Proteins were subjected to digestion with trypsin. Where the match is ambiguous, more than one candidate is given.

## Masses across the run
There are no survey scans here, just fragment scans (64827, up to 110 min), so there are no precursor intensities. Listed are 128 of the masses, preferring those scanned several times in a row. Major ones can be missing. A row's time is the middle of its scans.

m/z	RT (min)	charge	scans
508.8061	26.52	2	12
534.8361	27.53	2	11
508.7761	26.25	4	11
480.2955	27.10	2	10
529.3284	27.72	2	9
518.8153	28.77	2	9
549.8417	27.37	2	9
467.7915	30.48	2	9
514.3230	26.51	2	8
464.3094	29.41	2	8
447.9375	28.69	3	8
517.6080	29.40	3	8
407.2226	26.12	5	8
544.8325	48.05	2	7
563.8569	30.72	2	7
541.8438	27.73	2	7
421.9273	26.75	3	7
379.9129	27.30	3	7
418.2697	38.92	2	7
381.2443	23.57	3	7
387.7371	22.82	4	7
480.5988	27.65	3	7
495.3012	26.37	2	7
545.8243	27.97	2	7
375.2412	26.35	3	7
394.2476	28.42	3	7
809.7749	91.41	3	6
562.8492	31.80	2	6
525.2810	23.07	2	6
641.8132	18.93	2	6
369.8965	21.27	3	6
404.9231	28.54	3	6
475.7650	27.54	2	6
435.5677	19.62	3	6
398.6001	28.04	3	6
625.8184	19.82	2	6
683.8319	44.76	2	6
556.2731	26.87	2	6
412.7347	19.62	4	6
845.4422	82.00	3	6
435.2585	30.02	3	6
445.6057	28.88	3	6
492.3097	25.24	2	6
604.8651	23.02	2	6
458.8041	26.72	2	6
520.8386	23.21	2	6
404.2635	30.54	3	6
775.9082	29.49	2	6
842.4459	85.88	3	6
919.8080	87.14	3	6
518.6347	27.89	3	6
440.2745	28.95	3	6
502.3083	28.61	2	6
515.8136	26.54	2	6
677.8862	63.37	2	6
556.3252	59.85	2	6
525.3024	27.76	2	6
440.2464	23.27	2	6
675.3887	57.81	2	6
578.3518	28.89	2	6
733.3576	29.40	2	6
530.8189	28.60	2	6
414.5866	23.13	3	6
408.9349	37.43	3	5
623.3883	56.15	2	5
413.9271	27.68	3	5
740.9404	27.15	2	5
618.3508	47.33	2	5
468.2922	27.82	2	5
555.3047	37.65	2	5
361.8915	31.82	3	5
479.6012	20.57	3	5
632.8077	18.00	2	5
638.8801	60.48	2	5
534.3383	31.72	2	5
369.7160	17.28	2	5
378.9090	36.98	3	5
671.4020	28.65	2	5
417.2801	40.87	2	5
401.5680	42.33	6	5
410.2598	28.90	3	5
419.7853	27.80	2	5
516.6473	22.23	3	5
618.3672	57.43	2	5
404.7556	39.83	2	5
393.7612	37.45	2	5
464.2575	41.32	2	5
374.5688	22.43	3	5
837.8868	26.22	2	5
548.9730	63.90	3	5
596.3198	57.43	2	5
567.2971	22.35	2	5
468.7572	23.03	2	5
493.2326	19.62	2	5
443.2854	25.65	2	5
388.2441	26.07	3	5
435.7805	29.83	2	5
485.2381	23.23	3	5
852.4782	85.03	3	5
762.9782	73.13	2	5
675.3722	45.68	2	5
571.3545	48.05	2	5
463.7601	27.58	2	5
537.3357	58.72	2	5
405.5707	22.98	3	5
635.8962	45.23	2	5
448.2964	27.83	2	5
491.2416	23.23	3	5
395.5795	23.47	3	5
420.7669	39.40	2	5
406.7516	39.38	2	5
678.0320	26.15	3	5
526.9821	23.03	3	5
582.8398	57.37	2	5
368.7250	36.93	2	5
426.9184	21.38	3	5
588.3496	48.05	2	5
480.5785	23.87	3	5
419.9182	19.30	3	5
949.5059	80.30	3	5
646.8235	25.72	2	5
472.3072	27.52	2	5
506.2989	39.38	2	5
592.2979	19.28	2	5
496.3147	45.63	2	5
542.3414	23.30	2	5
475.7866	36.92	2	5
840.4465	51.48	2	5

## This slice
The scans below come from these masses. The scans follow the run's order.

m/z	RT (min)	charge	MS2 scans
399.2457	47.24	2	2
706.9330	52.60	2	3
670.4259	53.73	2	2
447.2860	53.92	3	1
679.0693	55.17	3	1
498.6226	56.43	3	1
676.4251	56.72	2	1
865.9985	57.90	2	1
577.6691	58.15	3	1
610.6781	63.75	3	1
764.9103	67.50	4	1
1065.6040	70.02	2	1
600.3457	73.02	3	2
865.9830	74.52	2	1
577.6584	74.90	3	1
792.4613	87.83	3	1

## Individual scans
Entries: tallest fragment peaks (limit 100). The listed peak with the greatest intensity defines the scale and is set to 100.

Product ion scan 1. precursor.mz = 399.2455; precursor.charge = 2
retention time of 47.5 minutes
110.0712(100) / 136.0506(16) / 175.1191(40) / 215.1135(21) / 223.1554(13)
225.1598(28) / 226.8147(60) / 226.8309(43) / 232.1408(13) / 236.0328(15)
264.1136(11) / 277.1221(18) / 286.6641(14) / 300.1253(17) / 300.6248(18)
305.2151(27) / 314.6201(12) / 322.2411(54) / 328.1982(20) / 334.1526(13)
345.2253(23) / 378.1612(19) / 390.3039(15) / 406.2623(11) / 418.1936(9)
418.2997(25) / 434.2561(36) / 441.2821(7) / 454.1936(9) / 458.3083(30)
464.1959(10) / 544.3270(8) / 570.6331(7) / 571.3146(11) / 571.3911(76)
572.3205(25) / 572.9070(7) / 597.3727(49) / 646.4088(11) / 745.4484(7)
Proposed peptide: none found

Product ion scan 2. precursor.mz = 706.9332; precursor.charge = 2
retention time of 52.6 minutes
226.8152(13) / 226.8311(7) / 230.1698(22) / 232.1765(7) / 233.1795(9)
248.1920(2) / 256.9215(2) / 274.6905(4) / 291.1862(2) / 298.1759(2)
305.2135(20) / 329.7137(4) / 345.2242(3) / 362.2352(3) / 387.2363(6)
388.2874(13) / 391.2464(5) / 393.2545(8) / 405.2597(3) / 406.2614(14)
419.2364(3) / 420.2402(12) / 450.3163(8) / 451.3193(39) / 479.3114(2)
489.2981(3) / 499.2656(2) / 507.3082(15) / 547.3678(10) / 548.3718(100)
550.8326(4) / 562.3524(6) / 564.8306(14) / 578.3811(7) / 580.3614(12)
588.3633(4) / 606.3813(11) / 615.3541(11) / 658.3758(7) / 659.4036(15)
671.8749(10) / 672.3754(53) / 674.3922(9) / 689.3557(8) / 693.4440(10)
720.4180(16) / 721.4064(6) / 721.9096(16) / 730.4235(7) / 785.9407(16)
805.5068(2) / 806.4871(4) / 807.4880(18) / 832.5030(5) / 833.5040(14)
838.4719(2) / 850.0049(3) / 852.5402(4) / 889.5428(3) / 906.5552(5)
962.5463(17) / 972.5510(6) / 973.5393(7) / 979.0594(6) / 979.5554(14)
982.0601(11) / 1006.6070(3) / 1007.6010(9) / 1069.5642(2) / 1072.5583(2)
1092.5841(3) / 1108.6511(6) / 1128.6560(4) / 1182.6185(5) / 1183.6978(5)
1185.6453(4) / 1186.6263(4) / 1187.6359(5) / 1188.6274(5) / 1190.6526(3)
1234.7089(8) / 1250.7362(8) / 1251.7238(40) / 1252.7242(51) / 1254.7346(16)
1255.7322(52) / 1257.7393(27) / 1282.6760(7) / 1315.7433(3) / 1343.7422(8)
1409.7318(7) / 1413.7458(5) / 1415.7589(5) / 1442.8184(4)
Proposed peptide: [+304.2071]-TTVNLEK[+304.2071]
Confidence in the match: probable, 95%
What each peak is: 451.32 -> y(1); 580.36 -> y(2); 693.44 -> y(3); 807.49 -> y(4); 906.56 -> y(5); 1007.60 -> y(6); 406.26 -> b(1); 507.31 -> b(2); 606.38 -> b(3); 720.42 -> b(4); 833.50 -> b(5); 962.55 -> b(6); 562.35 -> y(2)-H2O; 489.30 -> b(2)-H2O; 588.36 -> b(3)-H2O; 479.31 -> a(2); 578.38 -> a(3); 805.51 -> a(5); 305.21 -> intact tag
Probable second peptide in the scan: [+304.2071]-DK[+304.2071]FETNVQPK[+304.2071] (3+, m/z 706.75): 548.37 -> y(2); 852.54 -> b(2); 889.54 -> y(5); 1128.66 -> b(4); 1343.74 -> b(6); 1442.82 -> b(7)

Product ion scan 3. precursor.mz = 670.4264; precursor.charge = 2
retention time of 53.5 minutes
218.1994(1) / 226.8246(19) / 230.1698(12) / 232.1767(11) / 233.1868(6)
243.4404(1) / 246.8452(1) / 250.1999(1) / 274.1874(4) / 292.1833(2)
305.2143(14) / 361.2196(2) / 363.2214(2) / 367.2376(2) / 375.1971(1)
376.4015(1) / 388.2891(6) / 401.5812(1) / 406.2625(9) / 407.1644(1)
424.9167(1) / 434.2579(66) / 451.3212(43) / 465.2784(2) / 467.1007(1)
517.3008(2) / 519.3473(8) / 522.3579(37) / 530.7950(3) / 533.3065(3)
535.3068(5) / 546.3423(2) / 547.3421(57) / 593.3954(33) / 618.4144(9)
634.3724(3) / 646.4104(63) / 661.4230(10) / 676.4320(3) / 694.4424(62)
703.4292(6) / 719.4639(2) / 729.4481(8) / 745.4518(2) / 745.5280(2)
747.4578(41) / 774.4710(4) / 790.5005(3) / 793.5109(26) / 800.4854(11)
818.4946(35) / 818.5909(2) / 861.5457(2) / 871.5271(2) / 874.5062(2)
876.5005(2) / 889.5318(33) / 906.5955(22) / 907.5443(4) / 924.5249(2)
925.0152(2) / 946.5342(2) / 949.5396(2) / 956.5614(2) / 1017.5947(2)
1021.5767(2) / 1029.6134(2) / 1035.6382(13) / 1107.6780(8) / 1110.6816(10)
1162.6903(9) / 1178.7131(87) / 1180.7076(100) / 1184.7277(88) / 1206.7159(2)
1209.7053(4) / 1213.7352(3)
Proposed peptide: [+304.2071]-ELVTAAK[+304.2071]
Confidence in the match: confident, 99%
What each peak is: 451.32 -> y(1); 522.36 -> y(2); 593.40 -> y(3); 694.44 -> y(4); 793.51 -> y(5); 906.60 -> y(6); 434.26 -> b(1); 547.34 -> b(2); 646.41 -> b(3); 747.46 -> b(4); 818.49 -> b(5); 889.53 -> b(6); 676.43 -> y(4)-H2O; 729.45 -> b(4)-H2O; 800.49 -> b(5)-H2O; 871.53 -> b(6)-H2O; 406.26 -> a(1); 519.35 -> a(2); 618.41 -> a(3); 719.46 -> a(4); 790.50 -> a(5); 661.42 -> precursor-H2O(2+); 305.21 -> intact tag

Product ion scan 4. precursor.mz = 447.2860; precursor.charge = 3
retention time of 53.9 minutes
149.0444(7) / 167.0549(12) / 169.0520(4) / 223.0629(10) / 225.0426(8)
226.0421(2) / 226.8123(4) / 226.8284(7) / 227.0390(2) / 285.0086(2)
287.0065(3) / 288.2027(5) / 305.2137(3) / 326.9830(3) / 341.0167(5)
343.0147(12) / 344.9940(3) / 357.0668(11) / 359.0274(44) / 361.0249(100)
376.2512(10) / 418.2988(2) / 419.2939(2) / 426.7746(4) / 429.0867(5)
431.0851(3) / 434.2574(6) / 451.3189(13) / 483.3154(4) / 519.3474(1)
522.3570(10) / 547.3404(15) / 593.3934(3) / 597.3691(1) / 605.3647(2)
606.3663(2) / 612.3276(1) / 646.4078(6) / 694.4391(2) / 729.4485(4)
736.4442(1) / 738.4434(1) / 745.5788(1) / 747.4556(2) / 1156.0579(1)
The same neutral mass as scan 3, in a different charge state and at about the same time. Recurring here: that scan's b(1), b(2), b(3), b(4), y(1), y(2), y(3) and y(4).
Proposed peptide: [+304.2071]-ELVTAAK[+304.2071]
Confidence in the match: confident, 99%
What each peak is: 451.32 -> y(1); 522.36 -> y(2); 593.39 -> y(3); 694.44 -> y(4); 434.26 -> b(1); 547.34 -> b(2); 646.41 -> b(3); 747.46 -> b(4); 729.45 -> b(4)-H2O; 519.35 -> a(2); 305.21 -> intact tag

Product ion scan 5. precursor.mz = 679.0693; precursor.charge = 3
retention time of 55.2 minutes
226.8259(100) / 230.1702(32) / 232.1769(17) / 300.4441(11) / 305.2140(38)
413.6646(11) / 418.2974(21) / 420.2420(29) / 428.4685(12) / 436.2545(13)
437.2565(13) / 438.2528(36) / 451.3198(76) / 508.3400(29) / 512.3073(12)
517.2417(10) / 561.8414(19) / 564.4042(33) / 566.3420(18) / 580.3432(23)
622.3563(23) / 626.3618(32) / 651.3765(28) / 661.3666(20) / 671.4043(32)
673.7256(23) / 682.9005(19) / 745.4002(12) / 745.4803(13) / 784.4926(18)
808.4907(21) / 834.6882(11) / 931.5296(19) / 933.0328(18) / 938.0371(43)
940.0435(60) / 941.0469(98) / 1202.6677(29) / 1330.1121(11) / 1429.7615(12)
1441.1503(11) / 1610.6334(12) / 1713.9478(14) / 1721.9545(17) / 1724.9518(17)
Proposed peptide: [+304.2071]-DGNK[+304.2071]LDLYGK[+304.2071]
Confidence in the match: confident, 98%
What each peak is: 451.32 -> y(1); 508.34 -> y(2); 671.40 -> y(3); 784.49 -> y(4); 808.49 -> y(9)(2+); 420.24 -> b(1); 512.31 -> b(4)(2+); 626.36 -> b(6)(2+); 682.90 -> b(7)(2+); 305.21 -> intact tag

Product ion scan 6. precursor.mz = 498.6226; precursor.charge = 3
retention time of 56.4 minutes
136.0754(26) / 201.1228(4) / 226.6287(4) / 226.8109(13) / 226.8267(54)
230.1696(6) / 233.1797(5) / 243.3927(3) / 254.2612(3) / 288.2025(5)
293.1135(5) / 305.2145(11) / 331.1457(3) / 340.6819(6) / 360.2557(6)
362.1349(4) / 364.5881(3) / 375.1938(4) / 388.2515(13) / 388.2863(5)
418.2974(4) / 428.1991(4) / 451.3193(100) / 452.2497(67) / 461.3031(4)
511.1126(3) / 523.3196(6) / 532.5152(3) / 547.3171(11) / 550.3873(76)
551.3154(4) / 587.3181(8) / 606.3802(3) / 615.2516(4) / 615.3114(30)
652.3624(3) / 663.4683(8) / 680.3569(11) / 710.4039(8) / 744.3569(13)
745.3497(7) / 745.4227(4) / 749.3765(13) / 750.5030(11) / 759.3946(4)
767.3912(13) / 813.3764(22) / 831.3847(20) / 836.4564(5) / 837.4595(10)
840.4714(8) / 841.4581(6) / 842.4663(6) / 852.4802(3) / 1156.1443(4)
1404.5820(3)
Proposed peptide: [+304.2071]-M[+15.9949]YESIVK[+304.2071]
Confidence in the match: confident, 99%
What each peak is: 451.32 -> y(1); 550.39 -> y(2); 663.47 -> y(3); 750.50 -> y(4); 452.25 -> b(1); 615.31 -> b(2); 744.36 -> b(3); 831.38 -> b(4); 551.32 -> b(2)-CH4SO; 680.36 -> b(3)-CH4SO; 767.39 -> b(4)-CH4SO; 813.38 -> b(4)-H2O; 587.32 -> a(2); 201.12 -> int(SI); 293.11 -> int(YE); 136.08 -> Imm-Y; 305.21 -> intact tag

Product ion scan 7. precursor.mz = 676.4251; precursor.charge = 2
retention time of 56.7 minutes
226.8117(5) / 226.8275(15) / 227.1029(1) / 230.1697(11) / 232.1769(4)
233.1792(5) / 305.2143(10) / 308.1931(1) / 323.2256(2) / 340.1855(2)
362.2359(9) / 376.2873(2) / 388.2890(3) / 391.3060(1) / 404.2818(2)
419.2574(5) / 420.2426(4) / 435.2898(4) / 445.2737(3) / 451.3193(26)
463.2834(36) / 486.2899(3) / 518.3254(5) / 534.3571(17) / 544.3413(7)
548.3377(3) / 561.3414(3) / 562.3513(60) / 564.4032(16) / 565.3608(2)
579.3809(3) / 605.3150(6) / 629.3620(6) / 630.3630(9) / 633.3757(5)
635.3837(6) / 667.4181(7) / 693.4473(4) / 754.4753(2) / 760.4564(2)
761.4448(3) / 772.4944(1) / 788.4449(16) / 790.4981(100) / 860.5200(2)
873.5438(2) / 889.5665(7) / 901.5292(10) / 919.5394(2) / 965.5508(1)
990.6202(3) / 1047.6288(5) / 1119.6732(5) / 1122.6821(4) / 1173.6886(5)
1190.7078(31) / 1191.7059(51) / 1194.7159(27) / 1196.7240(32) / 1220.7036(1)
Proposed peptide: [+304.2071]-GTVPELK[+304.2071]
Confidence in the match: confident, 99%
What each peak is: 451.32 -> y(1); 564.40 -> y(2); 693.45 -> y(3); 790.50 -> y(4); 889.57 -> y(5); 990.62 -> y(6); 362.24 -> b(1); 463.28 -> b(2); 562.35 -> b(3); 788.44 -> b(5); 901.53 -> b(6); 772.49 -> y(4)-H2O; 445.27 -> b(2)-H2O; 544.34 -> b(3)-H2O; 435.29 -> a(2); 534.36 -> a(3); 760.46 -> a(5); 667.42 -> precursor-H2O(2+); 227.10 -> int(PE); 340.19 -> int(PEL); 305.21 -> intact tag

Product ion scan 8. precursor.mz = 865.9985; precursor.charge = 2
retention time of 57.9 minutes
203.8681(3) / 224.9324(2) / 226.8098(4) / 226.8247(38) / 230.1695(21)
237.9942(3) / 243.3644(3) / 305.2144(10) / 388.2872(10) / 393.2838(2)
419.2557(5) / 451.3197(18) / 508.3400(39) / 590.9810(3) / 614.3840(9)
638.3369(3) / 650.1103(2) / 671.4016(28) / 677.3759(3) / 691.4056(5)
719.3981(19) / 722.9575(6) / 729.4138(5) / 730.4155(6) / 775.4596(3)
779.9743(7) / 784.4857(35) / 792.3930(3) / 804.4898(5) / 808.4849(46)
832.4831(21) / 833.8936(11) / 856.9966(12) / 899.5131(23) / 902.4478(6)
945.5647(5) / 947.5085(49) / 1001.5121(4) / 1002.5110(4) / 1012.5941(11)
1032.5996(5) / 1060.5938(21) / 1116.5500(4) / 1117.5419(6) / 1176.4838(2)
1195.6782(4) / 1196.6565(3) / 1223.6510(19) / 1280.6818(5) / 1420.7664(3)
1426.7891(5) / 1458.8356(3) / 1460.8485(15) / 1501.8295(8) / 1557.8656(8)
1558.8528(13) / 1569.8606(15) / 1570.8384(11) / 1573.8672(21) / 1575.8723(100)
Relative to scan 5, the neutral mass is about 304.20 Da lighter. The peaks in common include scan 5's y(1), y(2), y(3), y(4) and y(9)(2+).
Proposed peptide: DGNK[+304.2071]LDLYGK[+304.2071]
Confidence in the match: confident, 99%
What each peak is: 451.32 -> y(1); 508.34 -> y(2); 671.40 -> y(3); 784.49 -> y(4); 899.51 -> y(5); 1012.59 -> y(6); 722.96 -> y(7)(2+); 779.97 -> y(8)(2+); 808.48 -> y(9)(2+); 719.40 -> b(4); 832.48 -> b(5); 947.51 -> b(6); 1060.59 -> b(7); 1223.65 -> b(8); 1280.68 -> b(9); 691.41 -> a(4); 804.49 -> a(5); 1032.60 -> a(7); 857.00 -> precursor-H2O(2+); 775.46 -> int(NK[+304.2071]LD); 305.21 -> intact tag

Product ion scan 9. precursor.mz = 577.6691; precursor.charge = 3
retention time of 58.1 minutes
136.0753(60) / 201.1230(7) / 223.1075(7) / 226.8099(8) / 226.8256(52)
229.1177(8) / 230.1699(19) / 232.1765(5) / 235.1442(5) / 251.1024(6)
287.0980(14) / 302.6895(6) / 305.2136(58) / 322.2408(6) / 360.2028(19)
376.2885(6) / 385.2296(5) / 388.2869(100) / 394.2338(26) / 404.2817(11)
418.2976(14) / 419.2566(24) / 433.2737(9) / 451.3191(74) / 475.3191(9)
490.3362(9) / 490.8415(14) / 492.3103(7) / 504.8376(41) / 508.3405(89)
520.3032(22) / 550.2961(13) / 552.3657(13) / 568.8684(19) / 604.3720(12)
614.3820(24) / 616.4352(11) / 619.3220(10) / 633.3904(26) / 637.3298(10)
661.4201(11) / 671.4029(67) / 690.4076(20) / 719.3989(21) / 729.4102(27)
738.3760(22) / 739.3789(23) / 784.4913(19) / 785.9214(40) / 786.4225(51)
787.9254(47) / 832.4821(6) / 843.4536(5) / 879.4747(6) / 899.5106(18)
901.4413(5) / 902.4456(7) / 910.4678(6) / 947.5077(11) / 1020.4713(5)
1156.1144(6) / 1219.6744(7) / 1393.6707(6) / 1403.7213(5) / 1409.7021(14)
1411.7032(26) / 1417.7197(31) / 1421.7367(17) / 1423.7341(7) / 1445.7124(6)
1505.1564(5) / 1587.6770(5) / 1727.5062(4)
The same neutral mass as scan 8, in a different charge state and at about the same time. Recurring here: scan 8's b(4), b(5), b(6), y(1), y(2), y(3), y(4) and y(5).
Proposed peptide: DGNK[+304.2071]LDLYGK[+304.2071]
Confidence in the match: confident, 99%
What each peak is: 451.32 -> y(1); 508.34 -> y(2); 671.40 -> y(3); 784.49 -> y(4); 899.51 -> y(5); 287.10 -> b(3); 719.40 -> b(4); 360.20 -> b(4)(2+); 832.48 -> b(5); 947.51 -> b(6); 604.37 -> int(GNK[+304.2071]); 661.42 -> int(K[+304.2071]LD); 136.08 -> Imm-Y; 305.21 -> intact tag

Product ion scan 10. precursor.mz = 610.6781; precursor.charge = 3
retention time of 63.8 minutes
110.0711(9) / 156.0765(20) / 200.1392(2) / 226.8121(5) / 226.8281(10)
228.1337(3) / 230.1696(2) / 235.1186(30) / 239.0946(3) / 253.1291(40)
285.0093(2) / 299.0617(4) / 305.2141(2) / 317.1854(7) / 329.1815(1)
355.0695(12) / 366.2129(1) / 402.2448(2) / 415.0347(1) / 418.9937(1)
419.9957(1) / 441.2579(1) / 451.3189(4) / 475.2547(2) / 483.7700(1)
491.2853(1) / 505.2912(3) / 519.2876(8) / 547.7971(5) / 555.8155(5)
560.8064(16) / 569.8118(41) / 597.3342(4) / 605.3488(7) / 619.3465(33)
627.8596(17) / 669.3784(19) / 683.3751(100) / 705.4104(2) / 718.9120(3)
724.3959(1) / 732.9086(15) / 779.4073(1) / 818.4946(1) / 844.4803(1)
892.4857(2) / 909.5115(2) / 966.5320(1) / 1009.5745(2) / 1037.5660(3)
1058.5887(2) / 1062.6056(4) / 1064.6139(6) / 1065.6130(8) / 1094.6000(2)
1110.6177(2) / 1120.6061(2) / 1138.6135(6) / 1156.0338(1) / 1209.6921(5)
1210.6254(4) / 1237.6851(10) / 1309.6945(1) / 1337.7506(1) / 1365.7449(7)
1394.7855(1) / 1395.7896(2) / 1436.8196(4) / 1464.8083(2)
Proposed peptide: [+304.2071]-RGDYLGATVQVIPH
Confidence in the match: confident, 99%
What each peak is: 156.08 -> y(1); 253.13 -> y(2); 366.21 -> y(3); 317.19 -> b(3)(2+); 909.51 -> b(5); 966.53 -> b(6); 483.77 -> b(6)(2+); 1037.57 -> b(7); 519.29 -> b(7)(2+); 1138.61 -> b(8); 569.81 -> b(8)(2+); 1237.69 -> b(9); 619.35 -> b(9)(2+); 1365.74 -> b(10); 683.38 -> b(10)(2+); 1464.81 -> b(11); 732.91 -> b(11)(2+); 235.12 -> y(2)-H2O; 779.41 -> b(4)-NH3; 892.49 -> b(5)-NH3; 475.25 -> b(6)-NH3(2+); 1120.61 -> b(8)-H2O; 560.81 -> b(8)-H2O(2+); 724.40 -> b(11)-NH3(2+); 1009.57 -> a(7); 1110.62 -> a(8); 1209.69 -> a(9); 1337.75 -> a(10); 1436.82 -> a(11); 200.14 -> int(VQ-CO); 228.13 -> int(VQ); 329.18 -> int(TVQ); 110.07 -> Imm-H; 305.21 -> intact tag

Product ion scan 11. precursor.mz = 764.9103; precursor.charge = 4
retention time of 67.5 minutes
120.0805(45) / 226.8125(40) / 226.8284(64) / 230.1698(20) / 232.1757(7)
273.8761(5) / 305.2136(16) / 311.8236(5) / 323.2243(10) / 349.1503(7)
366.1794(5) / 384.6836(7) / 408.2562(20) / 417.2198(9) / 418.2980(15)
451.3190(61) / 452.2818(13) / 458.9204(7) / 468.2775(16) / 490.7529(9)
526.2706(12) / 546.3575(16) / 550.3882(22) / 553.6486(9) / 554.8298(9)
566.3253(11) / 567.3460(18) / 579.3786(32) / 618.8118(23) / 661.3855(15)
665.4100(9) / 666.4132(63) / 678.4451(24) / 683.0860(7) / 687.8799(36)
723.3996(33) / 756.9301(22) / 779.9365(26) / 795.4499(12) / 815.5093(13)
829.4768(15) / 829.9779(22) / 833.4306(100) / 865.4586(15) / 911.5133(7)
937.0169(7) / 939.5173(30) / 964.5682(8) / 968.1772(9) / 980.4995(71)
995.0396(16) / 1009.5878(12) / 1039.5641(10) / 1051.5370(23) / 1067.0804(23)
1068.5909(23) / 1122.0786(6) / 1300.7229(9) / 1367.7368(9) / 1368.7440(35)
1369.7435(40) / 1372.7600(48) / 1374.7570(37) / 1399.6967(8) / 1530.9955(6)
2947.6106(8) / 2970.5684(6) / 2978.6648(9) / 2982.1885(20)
Proposed peptide: [+304.2071]-LGADGDFAQGYVIAHEVGHHVQK[+304.2071]
Confidence in the match: confident, 99%
What each peak is: 451.32 -> y(1); 579.38 -> y(2); 678.45 -> y(3); 815.51 -> y(4); 408.26 -> y(4)(2+); 1009.59 -> y(6); 554.83 -> y(7)(2+); 1374.76 -> y(9); 687.88 -> y(9)(2+); 458.92 -> y(9)(3+); 723.40 -> y(10)(2+); 779.94 -> y(11)(2+); 829.48 -> y(12)(2+); 939.52 -> y(14)(2+); 418.30 -> b(1); 546.36 -> b(3); 661.39 -> b(4); 833.43 -> b(6); 980.50 -> b(7); 1051.54 -> b(8); 468.28 -> y(5)-NH3(2+); 995.04 -> y(15)-NH3(2+); 349.15 -> int(QGY); 366.18 -> int(HEV); 120.08 -> Imm-F; 305.21 -> intact tag; 829.98 -> y(12)(2+) isotope

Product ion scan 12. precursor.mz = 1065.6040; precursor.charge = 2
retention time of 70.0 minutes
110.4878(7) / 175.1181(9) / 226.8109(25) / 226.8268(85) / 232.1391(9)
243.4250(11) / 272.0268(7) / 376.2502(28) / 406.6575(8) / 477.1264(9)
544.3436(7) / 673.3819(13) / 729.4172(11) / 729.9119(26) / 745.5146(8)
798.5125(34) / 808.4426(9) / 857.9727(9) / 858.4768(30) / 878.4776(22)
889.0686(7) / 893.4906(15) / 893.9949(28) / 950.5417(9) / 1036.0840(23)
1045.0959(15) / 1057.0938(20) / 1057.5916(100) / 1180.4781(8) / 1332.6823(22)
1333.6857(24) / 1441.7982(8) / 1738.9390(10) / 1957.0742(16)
Proposed peptide: [+304.2071]-APAEPQRYDAVLVAIGR
Confidence in the match: confident, 99%
What each peak is: 175.12 -> y(1); 232.14 -> y(2); 798.51 -> y(8); 729.42 -> y(13)(2+); 376.25 -> b(1); 544.34 -> b(3); 673.38 -> b(4); 1332.68 -> b(9); 808.44 -> b(12)(2+); 857.97 -> b(13)(2+); 893.49 -> b(14)(2+); 1057.09 -> precursor-NH3(2+); 893.99 -> b(14)(2+) isotope; 1333.69 -> b(9) isotope

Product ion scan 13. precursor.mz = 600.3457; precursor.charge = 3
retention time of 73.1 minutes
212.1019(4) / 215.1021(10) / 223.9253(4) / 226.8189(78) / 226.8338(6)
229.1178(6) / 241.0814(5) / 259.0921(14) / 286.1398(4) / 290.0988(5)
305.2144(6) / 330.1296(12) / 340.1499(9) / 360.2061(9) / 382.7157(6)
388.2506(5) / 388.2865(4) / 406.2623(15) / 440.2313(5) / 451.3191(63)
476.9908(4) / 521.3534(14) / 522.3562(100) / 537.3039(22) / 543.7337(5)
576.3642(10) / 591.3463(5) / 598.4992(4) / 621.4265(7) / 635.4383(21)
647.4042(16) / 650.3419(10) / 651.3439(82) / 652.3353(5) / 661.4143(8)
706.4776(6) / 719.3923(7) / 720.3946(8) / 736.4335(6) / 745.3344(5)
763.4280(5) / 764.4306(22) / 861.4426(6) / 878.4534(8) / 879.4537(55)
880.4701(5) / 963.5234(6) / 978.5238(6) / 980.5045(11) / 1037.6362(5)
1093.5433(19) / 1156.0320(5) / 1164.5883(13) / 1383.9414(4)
Proposed peptide: [+304.2071]-TMNIDVDAIAK[+304.2071]
Confidence in the match: confident, 99%
What each peak is: 451.32 -> y(1); 522.36 -> y(2); 635.44 -> y(3); 706.48 -> y(4); 406.26 -> b(1); 537.30 -> b(2); 651.34 -> b(3); 764.43 -> b(4); 879.45 -> b(5); 978.52 -> b(6); 1093.54 -> b(7); 1164.59 -> b(8); 861.44 -> b(5)-H2O; 736.43 -> a(4); 215.10 -> int(DV); 229.12 -> int(ID); 286.14 -> int(VDA); 330.13 -> int(DVD); 305.21 -> intact tag

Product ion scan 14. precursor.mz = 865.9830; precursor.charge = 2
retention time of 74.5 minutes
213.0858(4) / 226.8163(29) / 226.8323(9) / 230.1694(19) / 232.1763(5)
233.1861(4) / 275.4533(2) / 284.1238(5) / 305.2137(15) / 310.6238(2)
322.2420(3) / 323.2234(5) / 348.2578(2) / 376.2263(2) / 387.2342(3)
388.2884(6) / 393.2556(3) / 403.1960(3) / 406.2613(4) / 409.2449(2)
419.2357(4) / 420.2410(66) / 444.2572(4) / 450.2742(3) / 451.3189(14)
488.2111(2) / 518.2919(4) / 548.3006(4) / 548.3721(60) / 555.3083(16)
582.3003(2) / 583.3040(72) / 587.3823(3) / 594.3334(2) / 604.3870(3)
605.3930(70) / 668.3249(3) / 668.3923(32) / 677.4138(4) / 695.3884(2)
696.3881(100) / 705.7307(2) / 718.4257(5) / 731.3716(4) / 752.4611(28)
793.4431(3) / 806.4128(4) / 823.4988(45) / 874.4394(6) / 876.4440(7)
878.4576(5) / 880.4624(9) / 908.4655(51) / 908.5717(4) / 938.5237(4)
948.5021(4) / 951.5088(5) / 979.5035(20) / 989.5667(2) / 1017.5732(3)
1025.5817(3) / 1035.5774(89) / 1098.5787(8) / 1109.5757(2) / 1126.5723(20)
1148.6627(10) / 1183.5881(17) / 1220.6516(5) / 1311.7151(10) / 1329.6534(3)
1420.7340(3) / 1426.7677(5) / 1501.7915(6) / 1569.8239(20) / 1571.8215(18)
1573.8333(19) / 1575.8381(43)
Proposed peptide: [+304.2071]-DYLPDAFGPK[+304.2071]
Confidence in the match: confident, 99%
What each peak is: 451.32 -> y(1); 548.37 -> y(2); 605.39 -> y(3); 752.46 -> y(4); 823.50 -> y(5); 938.52 -> y(6); 1035.58 -> y(7); 518.29 -> y(7)(2+); 1148.66 -> y(8); 1311.72 -> y(9); 420.24 -> b(1); 583.30 -> b(2); 696.39 -> b(3); 793.44 -> b(4); 908.47 -> b(5); 979.50 -> b(6); 1126.57 -> b(7); 1183.59 -> b(8); 587.38 -> y(3)-H2O; 1017.57 -> y(7)-H2O; 555.31 -> a(2); 668.39 -> a(3); 951.51 -> a(6); 1098.58 -> a(7); 213.09 -> int(PD); 284.12 -> int(PDA); 488.21 -> int(PDAFG); 305.21 -> intact tag

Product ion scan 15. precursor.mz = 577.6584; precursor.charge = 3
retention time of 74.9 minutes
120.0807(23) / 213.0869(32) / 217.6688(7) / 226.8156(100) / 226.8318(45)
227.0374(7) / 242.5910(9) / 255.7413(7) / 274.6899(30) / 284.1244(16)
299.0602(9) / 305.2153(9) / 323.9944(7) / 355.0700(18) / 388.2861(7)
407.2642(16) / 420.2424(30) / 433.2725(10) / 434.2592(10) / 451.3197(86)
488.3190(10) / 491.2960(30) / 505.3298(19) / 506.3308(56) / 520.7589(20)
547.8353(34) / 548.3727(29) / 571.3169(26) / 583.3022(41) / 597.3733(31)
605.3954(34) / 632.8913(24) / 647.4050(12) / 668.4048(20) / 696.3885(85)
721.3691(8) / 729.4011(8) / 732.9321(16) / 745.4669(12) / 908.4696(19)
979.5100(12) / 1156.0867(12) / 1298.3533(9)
Same neutral mass as scan 14, at another charge and at about the same time. Shared peaks include scan 14's b(1), b(2), b(3), b(5), b(6), y(1), y(2) and y(3).
Proposed peptide: [+304.2071]-DYLPDAFGPK[+304.2071]
Confidence in the match: confident, 99%
What each peak is: 451.32 -> y(1); 548.37 -> y(2); 274.69 -> y(2)(2+); 605.40 -> y(3); 420.24 -> b(1); 583.30 -> b(2); 696.39 -> b(3); 908.47 -> b(5); 979.51 -> b(6); 284.12 -> int(PDA); 120.08 -> Imm-F; 305.22 -> intact tag

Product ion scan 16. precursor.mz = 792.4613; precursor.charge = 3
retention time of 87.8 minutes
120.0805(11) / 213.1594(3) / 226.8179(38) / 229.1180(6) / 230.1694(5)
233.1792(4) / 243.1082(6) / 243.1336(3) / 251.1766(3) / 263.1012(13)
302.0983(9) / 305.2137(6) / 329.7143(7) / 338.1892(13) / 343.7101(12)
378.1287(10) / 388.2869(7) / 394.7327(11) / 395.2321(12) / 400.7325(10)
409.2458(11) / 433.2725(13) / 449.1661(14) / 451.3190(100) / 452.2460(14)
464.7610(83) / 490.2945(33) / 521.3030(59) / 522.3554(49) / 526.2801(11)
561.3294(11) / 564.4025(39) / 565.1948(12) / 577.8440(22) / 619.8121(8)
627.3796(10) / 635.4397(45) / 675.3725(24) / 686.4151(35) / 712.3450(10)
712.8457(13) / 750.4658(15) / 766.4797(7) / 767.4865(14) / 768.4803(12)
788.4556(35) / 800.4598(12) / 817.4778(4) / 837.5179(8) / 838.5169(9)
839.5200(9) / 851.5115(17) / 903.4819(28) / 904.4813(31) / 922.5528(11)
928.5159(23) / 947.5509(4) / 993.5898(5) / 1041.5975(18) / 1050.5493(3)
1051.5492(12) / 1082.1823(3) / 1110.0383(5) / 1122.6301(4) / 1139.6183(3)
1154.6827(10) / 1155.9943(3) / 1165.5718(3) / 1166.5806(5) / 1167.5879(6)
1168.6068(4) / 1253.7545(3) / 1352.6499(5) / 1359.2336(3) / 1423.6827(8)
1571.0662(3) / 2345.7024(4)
Proposed peptide: [+304.2071]-GQPVNQILVEAATDIAK[+304.2071]
Confidence in the match: confident, 99%
What each peak is: 451.32 -> y(1); 522.36 -> y(2); 635.44 -> y(3); 750.47 -> y(4); 851.51 -> y(5); 922.55 -> y(6); 993.59 -> y(7); 1122.63 -> y(8); 490.29 -> b(2); 686.42 -> b(4); 800.46 -> b(5); 928.52 -> b(6); 1041.60 -> b(7); 1154.68 -> b(8); 1253.75 -> b(9); 305.21 -> intact tag

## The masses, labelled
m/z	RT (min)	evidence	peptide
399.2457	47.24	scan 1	no label
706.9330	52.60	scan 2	[+304.2071]-TTVNLEK[+304.2071]
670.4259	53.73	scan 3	[+304.2071]-ELVTAAK[+304.2071]
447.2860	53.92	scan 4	[+304.2071]-ELVTAAK[+304.2071]
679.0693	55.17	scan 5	[+304.2071]-DGNK[+304.2071]LDLYGK[+304.2071]
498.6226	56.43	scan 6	[+304.2071]-M[+15.9949]YESIVK[+304.2071]
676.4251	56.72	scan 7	[+304.2071]-GTVPELK[+304.2071]
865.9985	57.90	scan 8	DGNK[+304.2071]LDLYGK[+304.2071]
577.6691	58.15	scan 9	DGNK[+304.2071]LDLYGK[+304.2071]
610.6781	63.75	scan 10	[+304.2071]-RGDYLGATVQVIPH
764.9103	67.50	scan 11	[+304.2071]-LGADGDFAQGYVIAHEVGHHVQK[+304.2071]
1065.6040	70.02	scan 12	[+304.2071]-APAEPQRYDAVLVAIGR
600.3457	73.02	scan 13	[+304.2071]-TMNIDVDAIAK[+304.2071]
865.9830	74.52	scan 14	[+304.2071]-DYLPDAFGPK[+304.2071]
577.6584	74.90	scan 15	[+304.2071]-DYLPDAFGPK[+304.2071]
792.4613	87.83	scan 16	[+304.2071]-GQPVNQILVEAATDIAK[+304.2071]